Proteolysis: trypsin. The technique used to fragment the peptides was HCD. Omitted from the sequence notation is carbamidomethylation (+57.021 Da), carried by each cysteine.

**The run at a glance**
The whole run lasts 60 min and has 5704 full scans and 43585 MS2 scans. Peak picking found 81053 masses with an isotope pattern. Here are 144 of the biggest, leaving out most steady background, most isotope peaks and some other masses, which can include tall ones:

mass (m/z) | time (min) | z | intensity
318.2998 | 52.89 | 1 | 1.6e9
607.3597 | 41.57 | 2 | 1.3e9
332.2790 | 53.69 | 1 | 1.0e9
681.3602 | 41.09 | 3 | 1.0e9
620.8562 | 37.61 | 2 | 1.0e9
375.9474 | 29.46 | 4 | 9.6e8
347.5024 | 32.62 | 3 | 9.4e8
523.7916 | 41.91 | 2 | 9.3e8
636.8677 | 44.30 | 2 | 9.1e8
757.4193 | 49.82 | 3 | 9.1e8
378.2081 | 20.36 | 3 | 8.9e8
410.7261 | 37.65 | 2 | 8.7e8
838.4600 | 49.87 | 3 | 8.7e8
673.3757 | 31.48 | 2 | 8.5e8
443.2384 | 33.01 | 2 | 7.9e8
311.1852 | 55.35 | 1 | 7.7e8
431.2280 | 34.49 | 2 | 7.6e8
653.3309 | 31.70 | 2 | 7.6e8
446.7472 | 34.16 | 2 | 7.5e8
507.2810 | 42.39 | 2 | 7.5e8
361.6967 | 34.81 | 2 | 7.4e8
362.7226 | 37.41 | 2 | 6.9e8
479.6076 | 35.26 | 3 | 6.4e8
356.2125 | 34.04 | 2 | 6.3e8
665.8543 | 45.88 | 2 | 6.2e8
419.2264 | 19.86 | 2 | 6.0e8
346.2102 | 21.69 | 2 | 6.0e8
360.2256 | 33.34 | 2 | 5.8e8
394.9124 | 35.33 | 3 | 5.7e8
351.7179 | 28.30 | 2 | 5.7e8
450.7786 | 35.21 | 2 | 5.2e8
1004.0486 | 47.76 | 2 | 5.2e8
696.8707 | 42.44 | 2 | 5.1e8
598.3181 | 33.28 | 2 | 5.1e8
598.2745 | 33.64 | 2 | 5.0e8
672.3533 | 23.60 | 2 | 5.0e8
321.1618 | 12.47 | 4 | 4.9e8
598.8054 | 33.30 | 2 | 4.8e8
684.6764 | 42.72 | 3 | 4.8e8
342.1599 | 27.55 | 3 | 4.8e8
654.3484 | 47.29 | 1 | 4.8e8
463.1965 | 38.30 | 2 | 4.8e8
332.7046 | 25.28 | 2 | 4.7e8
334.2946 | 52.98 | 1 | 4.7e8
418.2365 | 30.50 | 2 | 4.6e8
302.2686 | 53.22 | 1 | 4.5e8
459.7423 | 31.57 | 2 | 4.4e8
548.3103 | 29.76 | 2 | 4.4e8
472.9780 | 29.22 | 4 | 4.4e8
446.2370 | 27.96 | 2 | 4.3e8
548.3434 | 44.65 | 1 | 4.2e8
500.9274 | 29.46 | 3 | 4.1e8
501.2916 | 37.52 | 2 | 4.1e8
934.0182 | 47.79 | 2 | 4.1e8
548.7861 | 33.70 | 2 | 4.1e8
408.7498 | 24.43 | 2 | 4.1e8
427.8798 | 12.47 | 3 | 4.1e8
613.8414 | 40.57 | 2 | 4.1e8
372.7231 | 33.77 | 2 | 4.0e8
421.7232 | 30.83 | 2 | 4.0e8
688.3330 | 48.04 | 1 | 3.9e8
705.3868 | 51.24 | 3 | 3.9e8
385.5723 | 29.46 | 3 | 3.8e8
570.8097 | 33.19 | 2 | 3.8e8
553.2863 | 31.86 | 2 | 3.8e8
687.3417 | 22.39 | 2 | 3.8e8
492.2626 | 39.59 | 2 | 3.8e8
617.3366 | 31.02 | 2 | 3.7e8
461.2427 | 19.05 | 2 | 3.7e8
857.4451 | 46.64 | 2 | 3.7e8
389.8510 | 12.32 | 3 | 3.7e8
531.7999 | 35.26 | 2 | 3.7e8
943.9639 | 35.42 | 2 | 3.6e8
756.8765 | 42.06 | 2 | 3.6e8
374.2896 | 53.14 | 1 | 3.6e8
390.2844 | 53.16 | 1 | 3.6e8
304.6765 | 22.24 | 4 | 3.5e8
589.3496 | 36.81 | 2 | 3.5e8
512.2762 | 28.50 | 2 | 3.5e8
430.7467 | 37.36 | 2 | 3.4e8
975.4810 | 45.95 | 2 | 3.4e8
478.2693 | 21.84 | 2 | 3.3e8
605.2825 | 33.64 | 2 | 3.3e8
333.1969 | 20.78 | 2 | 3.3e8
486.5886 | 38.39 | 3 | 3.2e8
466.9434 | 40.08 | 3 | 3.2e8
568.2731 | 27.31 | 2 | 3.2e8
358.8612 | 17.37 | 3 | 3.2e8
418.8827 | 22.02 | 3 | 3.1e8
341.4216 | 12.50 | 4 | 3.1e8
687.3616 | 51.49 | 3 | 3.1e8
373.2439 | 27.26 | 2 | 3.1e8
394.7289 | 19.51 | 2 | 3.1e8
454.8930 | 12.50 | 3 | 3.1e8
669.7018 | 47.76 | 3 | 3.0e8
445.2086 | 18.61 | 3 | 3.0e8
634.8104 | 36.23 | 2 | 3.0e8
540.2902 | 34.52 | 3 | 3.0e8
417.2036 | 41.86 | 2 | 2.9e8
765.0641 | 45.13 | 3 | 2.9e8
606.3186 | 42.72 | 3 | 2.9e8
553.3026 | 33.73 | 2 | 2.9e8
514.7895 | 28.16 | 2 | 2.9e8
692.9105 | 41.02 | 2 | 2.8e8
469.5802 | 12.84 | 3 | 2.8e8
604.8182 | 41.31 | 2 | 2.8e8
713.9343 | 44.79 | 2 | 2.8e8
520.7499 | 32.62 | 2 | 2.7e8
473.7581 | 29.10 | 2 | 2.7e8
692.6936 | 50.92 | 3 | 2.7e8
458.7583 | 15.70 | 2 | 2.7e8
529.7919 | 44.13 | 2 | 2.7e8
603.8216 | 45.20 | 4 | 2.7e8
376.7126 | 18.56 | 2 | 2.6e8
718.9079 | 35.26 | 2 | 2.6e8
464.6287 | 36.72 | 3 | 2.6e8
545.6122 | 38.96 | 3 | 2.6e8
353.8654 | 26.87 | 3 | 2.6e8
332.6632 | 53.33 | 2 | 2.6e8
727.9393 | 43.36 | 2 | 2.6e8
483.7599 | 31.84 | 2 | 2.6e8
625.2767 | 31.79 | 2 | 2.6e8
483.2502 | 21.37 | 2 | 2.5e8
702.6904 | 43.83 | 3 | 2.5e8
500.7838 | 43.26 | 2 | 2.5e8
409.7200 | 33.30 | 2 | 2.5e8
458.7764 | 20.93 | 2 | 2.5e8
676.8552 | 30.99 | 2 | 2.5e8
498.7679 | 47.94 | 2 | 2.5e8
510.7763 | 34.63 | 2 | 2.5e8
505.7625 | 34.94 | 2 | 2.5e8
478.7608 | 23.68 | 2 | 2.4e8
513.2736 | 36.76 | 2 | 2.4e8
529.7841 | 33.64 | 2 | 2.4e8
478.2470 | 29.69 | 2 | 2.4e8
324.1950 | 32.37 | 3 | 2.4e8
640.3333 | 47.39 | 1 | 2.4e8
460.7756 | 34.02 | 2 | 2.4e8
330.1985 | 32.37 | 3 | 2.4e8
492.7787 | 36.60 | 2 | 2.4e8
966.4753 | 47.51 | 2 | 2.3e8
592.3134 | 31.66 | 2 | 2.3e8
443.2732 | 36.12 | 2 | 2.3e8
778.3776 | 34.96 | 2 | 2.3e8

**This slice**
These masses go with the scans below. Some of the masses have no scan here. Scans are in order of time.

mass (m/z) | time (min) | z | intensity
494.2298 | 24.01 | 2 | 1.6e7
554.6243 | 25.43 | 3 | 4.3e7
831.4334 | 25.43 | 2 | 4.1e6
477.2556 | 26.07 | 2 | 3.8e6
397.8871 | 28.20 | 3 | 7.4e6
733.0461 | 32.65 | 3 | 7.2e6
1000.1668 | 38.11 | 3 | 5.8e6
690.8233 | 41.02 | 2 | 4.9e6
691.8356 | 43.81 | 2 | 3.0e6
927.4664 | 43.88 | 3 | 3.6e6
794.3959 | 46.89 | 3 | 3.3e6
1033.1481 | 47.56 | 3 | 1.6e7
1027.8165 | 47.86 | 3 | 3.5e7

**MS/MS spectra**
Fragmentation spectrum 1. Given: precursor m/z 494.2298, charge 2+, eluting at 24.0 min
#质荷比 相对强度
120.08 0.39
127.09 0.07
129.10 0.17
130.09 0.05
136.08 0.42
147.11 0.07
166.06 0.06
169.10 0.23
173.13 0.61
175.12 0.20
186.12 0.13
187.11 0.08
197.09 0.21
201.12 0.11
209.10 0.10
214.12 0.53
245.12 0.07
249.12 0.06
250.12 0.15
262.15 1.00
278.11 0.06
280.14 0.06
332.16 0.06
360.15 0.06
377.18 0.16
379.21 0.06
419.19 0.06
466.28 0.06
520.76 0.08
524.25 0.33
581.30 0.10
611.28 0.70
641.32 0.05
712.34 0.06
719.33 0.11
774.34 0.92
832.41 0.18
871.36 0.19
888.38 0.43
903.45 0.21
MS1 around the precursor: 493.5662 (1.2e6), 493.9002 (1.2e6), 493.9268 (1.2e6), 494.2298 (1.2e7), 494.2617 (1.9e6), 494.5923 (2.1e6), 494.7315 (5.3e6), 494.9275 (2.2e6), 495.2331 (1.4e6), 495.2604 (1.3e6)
Proposed sequence: VNYSFDSR (99%)
Fragment assignments: 262.15 is y2, 774.34 is y6, 611.28 is b5, 214.12 is b2, 888.38 is y7, 136.08 is imm. Y, 120.08 is imm. F, 524.25 is y4, 197.09 is b2-NH3, 175.12 is y1, 871.36 is y7-NH3, 377.18 is b3, 250.12 is internal NY-CO, 186.12 is a2, 245.12 is y2-NH3, 360.15 is b3-NH3, 278.11 is internal NY

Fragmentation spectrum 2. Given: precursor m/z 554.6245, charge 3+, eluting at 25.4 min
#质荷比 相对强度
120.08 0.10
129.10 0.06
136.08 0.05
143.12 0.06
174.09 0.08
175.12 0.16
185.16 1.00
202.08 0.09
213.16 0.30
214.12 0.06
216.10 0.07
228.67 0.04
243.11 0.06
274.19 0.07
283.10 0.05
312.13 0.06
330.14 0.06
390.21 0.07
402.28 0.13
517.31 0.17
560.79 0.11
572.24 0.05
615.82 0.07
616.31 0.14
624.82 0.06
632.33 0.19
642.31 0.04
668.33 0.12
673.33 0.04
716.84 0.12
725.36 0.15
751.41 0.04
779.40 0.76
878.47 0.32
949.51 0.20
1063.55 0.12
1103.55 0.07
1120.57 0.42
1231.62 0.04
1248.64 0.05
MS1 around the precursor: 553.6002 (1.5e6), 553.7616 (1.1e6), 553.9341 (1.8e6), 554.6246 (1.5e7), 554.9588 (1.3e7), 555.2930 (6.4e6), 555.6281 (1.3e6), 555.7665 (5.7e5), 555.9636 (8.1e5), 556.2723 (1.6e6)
Proposed sequence: IVNSQGNAVFDDKVR (99%)
Fragment assignments: 185.16 is a2, 779.40 is y6, 1120.57 is y10, 878.47 is y7, 213.16 is b2, 949.51 is y8, 632.33 is y5, 517.31 is y4, 175.12 is y1, 725.36 is y13++, 616.31 is y11-NH3++, 402.28 is y3, 668.33 is y12++, 716.84 is y13-NH3++, 1063.55 is y9, 560.79 is y10++, 120.08 is imm. F, 202.08 is internal NS, 174.09 is internal NS-CO, 216.10 is internal SQ, 615.82 is y11-H2O++, 390.21 is y6++, 1103.55 is y10-NH3, 274.19 is y2, 312.13 is internal NSQ-H2O, 214.12 is internal VN, 243.11 is internal GNA, 330.14 is internal NSQ, 624.82 is y11++, 1248.64 is y11

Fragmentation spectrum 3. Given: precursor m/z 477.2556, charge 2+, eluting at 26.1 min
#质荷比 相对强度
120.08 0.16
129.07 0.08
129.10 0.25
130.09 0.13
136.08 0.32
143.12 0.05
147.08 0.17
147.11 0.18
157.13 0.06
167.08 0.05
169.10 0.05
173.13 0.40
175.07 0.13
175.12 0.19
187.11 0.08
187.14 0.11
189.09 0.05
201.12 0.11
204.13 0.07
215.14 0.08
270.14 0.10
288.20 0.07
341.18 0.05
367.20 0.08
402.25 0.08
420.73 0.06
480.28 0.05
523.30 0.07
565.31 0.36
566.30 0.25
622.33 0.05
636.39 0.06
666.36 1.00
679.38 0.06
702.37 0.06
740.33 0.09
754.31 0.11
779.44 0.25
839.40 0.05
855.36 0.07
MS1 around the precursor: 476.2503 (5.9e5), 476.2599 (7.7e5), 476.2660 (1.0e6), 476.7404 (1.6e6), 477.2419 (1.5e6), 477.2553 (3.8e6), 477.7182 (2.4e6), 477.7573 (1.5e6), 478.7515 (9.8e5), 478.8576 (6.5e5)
Proposed sequence: SSITYNLR (98%)
Fragment assignments: 666.36 is y5, 173.13 is internal SI-CO, 565.31 is y4, 136.08 is imm. Y, 779.44 is y6, 175.12 is y1, 147.08 is a2, 175.07 is b2, 201.12 is internal SI, 187.14 is internal IT-CO, 270.14 is b3-H2O, 402.25 is y3, 215.14 is internal IT, 288.20 is y2

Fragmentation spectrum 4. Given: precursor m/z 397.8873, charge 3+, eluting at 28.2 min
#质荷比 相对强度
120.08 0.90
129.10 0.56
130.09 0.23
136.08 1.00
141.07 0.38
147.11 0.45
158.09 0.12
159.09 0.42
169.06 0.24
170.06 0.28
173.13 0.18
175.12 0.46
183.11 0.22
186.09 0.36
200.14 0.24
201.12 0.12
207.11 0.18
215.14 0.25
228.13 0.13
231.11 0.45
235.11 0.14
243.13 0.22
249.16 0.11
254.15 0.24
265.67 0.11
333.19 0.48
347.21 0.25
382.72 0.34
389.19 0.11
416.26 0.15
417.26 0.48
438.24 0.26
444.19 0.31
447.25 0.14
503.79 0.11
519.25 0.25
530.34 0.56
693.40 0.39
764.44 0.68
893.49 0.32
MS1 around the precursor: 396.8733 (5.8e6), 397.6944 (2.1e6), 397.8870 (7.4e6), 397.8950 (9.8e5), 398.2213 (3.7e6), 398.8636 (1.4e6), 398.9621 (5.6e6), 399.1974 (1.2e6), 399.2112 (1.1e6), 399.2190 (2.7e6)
Proposed sequence: ANLEAYINKR (99%)
Fragment assignments: 136.08 is imm. Y, 764.44 is y6, 530.34 is y4, 417.26 is y3, 175.12 is y1, 693.40 is y5, 186.09 is b2, 382.72 is y6++, 893.49 is y7, 438.24 is y7-H2O++, 347.21 is y5++, 215.14 is internal LE-CO, 200.14 is internal NL-CO, 169.06 is b2-NH3, 243.13 is internal LE, 207.11 is internal AY-CO, 447.25 is y7++, 235.11 is internal AY, 228.13 is internal NL, 158.09 is a2, 503.79 is y8++, 265.67 is y4++

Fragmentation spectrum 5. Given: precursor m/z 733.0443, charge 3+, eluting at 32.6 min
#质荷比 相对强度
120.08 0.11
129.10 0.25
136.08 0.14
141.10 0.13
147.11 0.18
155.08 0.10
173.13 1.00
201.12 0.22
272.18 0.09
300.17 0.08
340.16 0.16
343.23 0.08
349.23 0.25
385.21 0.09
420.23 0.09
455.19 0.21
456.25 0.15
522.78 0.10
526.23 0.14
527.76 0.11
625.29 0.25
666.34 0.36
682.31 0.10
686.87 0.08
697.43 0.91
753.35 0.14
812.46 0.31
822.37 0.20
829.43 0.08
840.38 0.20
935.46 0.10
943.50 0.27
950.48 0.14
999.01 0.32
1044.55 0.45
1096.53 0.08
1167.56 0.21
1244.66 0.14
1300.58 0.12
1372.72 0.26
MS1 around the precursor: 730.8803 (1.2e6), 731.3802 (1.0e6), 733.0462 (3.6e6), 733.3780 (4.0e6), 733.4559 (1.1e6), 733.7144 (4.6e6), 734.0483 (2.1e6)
Proposed sequence: TVPGGQDAVGAAITM(ox)DPTRPVK (90%)
Fragment assignments: 173.13 is a2, 697.43 is y6, 666.34 is y20+++, 999.01 is y20++, 812.46 is y7, 1372.72 is y13, 349.23 is y6++, 129.10 is y1-H2O, 201.12 is b2, 455.19 is internal PGGQD, 147.11 is y1, 340.16 is internal PGGQ, 950.48 is y19++, 526.23 is internal PGGQDA, 1244.66 is y11, 155.08 is internal PG, 935.46 is b11-H2O, 343.23 is y3, 686.87 is y13++, 829.43 is y16++

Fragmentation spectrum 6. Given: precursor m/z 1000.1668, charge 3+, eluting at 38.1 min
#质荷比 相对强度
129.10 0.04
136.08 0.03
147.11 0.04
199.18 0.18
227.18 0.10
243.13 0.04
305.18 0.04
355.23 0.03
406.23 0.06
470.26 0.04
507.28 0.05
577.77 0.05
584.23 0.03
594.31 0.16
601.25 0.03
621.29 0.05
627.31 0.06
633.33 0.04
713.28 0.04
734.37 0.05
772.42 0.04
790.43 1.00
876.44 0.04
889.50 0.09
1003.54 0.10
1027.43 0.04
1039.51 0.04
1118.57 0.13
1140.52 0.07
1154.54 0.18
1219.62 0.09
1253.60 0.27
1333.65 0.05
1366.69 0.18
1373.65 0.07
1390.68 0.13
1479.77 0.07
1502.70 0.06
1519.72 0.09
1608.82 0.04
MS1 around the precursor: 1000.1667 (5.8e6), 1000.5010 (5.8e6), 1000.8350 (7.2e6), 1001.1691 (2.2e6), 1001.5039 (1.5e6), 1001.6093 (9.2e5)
Proposed sequence: IIQDYKDYDVLIEGNTDNVPVSTTSAK (99%)
Fragment assignments: 790.43 is y8, 1253.60 is b10, 1366.69 is b11, 1154.54 is b9, 199.18 is a2, 594.31 is y6, 1118.57 is y11, 1390.68 is y14, 1003.54 is y10, 227.18 is b2, 1519.72 is y15, 889.50 is y9, 1219.62 is y12, 1479.77 is b12, 1373.65 is y14-NH3, 1502.70 is y15-NH3, 406.23 is y4, 627.31 is b10++, 577.77 is b9++, 507.28 is y5, 1333.65 is y13, 305.18 is y3, 772.42 is y8-H2O, 876.44 is b7, 1039.51 is b8, 129.10 is y1-H2O, 147.11 is y1, 470.26 is b4, 243.13 is internal IE, 1608.82 is b13, 355.23 is b3, 136.08 is imm. Y

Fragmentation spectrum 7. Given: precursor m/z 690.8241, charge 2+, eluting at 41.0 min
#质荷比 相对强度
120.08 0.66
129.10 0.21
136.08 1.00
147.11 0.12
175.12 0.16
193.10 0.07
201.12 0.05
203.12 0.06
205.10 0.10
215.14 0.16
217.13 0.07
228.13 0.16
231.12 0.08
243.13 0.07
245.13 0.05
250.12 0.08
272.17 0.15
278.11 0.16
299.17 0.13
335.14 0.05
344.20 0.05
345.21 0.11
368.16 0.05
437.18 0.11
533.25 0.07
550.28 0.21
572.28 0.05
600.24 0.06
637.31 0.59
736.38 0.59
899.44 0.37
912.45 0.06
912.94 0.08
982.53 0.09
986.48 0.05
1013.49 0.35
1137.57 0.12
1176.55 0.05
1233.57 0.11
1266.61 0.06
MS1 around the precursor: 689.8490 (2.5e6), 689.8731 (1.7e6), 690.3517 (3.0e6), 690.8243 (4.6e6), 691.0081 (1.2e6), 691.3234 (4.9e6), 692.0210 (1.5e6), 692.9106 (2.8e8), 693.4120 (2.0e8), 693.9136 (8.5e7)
Proposed sequence: FGYNYVSPMFR (99%)
Fragment assignments: 136.08 is imm. Y, 120.08 is imm. F, 637.31 is y5, 736.38 is y6, 899.44 is y7, 1013.49 is y8, 550.28 is y4, 278.11 is internal YN, 175.12 is y1, 1233.57 is y10, 205.10 is b2, 250.12 is internal YN-CO, 533.25 is y4-NH3, 335.14 is internal GYN, 368.16 is b3, 1176.55 is y9

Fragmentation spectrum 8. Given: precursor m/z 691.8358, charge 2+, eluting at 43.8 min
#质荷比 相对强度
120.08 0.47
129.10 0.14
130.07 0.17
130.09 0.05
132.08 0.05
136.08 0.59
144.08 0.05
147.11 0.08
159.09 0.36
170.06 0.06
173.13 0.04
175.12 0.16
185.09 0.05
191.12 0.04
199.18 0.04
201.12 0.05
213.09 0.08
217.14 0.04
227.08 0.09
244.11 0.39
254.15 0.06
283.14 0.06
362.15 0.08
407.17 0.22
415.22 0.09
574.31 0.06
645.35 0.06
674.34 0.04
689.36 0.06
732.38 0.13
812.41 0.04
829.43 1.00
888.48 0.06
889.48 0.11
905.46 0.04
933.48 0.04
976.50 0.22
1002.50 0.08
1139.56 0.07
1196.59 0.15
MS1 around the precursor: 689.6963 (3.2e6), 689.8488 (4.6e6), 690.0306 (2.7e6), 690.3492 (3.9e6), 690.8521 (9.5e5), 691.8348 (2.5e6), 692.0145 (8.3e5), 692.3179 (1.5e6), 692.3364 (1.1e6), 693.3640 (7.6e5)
Proposed sequence: WGYFPSAAAAWR (99%)
Fragment assignments: 829.43 is y8, 136.08 is imm. Y, 120.08 is imm. F, 244.11 is b2, 159.09 is imm. W, 407.17 is b3, 976.50 is y9, 175.12 is y1, 1196.59 is y11, 732.38 is y7, 415.22 is y8++, 1139.56 is y10, 574.31 is y5, 645.35 is y6, 185.09 is internal PS, 812.41 is y8-NH3

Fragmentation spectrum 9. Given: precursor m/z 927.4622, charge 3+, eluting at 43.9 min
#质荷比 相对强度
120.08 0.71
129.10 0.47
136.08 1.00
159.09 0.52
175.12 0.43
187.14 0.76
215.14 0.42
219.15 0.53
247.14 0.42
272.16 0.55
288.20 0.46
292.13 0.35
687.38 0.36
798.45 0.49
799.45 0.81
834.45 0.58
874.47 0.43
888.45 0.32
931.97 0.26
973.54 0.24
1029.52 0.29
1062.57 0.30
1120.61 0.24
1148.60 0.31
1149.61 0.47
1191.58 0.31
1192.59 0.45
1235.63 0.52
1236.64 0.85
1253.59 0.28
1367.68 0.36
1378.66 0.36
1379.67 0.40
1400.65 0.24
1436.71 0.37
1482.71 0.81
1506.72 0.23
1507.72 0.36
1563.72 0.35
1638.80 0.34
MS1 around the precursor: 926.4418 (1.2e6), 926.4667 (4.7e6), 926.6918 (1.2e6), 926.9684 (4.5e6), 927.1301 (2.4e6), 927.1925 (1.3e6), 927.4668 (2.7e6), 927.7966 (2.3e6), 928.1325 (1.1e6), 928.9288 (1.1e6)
Proposed sequence: APMANTAFISPEISNDFVTNLKNER isolated at M+1 (90%)
Fragment assignments: 1236.64 is y10 isotope, 120.08 is imm. F, 1235.63 is y10, 874.47 is y7, 175.12 is y1, 1436.71 is y12, 888.45 is y15++, 931.97 is y16++, 973.54 is y8, 1120.61 is y9

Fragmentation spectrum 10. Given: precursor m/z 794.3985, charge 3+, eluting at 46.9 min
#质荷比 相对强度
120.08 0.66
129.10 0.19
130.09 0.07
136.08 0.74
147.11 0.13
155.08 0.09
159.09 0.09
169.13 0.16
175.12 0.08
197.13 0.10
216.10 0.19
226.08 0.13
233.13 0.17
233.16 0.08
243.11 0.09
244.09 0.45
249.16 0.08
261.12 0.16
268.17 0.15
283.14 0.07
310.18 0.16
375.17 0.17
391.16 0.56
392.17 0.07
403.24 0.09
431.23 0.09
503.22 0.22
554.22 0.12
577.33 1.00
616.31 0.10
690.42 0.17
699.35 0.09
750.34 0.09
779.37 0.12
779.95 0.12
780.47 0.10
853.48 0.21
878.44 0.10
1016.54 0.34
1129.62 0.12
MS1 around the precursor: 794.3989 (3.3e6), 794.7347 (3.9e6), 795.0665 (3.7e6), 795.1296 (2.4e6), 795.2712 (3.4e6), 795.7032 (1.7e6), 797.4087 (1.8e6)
Proposed sequence: NEFYPVPYNQLYYIPGLYK (99%)
Fragment assignments: 577.33 is y5, 136.08 is imm. Y, 120.08 is imm. F, 391.16 is b3, 244.09 is b2, 1016.54 is y8, 503.22 is internal PYNQ, 853.48 is y7, 216.10 is a2, 129.10 is y1-H2O, 690.42 is y6, 375.17 is internal PYN, 233.13 is internal YP-CO, 169.13 is internal PV-CO, 261.12 is internal YP, 310.18 is y2, 268.17 is internal IPG, 147.11 is y1, 226.08 is b2-H2O, 1129.62 is y9, 779.37 is internal PYNQLY, 554.22 is b4, 616.31 is internal PYNQL, 197.13 is internal PV, 431.23 is internal YIPG, 243.11 is internal NQ, 155.08 is internal PG, 750.34 is b6, 699.35 is internal PVPYNQ, 130.09 is y1-NH3

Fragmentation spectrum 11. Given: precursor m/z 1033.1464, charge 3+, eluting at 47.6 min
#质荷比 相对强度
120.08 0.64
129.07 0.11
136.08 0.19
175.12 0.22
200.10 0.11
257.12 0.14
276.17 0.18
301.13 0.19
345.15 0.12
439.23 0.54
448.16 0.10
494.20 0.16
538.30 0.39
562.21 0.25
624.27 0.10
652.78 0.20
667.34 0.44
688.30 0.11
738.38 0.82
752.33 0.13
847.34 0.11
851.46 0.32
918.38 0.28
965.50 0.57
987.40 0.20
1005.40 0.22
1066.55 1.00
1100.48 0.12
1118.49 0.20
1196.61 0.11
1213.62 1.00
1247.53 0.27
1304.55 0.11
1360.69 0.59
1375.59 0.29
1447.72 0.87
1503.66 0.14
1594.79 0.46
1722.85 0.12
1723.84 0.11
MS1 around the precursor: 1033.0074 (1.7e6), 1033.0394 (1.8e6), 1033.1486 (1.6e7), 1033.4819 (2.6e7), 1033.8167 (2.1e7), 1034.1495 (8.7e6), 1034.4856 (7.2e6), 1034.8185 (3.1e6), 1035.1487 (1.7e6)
Proposed sequence: YHM(ox)NPSTASLEGAQFSFFTNLAEVYTR (99%)
Fragment assignments: 1213.62 is y10, 1066.55 is y9, 1447.72 is y12, 738.38 is y6, 120.08 is imm. F, 1360.69 is y11, 965.50 is y8, 439.23 is y3, 1594.79 is y13, 667.34 is y5, 538.30 is y4, 851.46 is y7, 1375.59 is b13, 918.38 is b8, 1247.53 is b11, 562.21 is b4, 1005.40 is b9, 175.12 is y1, 652.78 is b12++, 987.40 is b9-H2O, 1118.49 is b10, 136.08 is imm. Y, 301.13 is b2, 276.17 is y2, 494.20 is b9-H2O++, 1503.66 is b14, 257.12 is internal GAQ, 752.33 is b14++, 1100.48 is b10-H2O, 1722.85 is y14, 688.30 is b13++, 847.34 is b7, 129.07 is internal GA, 200.10 is internal AQ, 1304.55 is b12, 448.16 is b3, 624.27 is b11++

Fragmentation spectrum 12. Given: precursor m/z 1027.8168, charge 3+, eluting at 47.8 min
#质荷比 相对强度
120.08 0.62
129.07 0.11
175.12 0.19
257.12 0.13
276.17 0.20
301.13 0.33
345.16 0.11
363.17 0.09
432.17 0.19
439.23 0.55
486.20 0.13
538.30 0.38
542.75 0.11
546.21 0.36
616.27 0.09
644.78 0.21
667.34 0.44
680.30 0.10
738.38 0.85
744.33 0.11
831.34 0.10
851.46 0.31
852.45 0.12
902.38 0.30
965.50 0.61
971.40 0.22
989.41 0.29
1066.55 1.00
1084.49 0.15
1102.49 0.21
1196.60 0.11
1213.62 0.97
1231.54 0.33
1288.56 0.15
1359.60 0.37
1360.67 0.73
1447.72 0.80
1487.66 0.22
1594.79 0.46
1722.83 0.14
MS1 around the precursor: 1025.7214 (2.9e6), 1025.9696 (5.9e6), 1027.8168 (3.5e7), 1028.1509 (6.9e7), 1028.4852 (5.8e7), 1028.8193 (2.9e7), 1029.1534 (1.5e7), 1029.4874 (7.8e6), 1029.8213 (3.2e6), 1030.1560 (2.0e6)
Relative to scan 11, the neutral mass is about 15.99 Da lighter. Recurring here: that scan's y6, y7, y8, y9, y10, y12, y13 and y14. Moved by the same mass: that scan's b3 to 432.17, b4 to 546.21, b7 to 831.34, b8 to 902.38, b9 to 989.41.
Proposed sequence: YHMNPSTASLEGAQFSFFTNLAEVYTR (99%)
Fragment assignments: 1066.55 is y9, 1213.62 is y10, 738.38 is y6, 1447.72 is y12, 120.08 is imm. F, 965.50 is y8, 439.23 is y3, 1594.79 is y13, 667.34 is y5, 538.30 is y4, 1359.60 is b13, 546.21 is b4, 1231.54 is b11, 301.13 is b2, 851.46 is y7, 902.38 is b8, 989.41 is b9, 971.40 is b9-H2O, 1487.66 is b14, 644.78 is b12++, 1102.49 is b10, 276.17 is y2, 175.12 is y1, 432.17 is b3, 1084.49 is b10-H2O, 1288.56 is b12, 1722.83 is y14, 486.20 is b9-H2O++, 257.12 is internal GAQ, 345.16 is internal QFS-H2O, 129.07 is internal GA, 1196.60 is y10-NH3, 744.33 is b14++, 542.75 is b10-H2O++, 831.34 is b7, 680.30 is b13++, 363.17 is internal QFS, 616.27 is b11++

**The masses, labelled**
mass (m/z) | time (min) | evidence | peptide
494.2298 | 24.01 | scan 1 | VNYSFDSR
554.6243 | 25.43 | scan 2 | IVNSQGNAVFDDKVR
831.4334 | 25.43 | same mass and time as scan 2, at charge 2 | IVNSQGNAVFDDKVR
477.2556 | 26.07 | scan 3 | SSITYNLR
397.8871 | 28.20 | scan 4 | ANLEAYINKR
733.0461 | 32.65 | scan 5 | TVPGGQDAVGAAITM(ox)DPTRPVK
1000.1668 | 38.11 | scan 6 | IIQDYKDYDVLIEGNTDNVPVSTTSAK
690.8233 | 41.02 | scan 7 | FGYNYVSPMFR
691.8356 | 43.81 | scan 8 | WGYFPSAAAAWR
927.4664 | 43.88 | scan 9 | APMANTAFISPEISNDFVTNLKNER isolated at M+1
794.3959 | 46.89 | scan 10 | NEFYPVPYNQLYYIPGLYK
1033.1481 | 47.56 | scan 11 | YHM(ox)NPSTASLEGAQFSFFTNLAEVYTR
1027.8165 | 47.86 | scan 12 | YHMNPSTASLEGAQFSFFTNLAEVYTR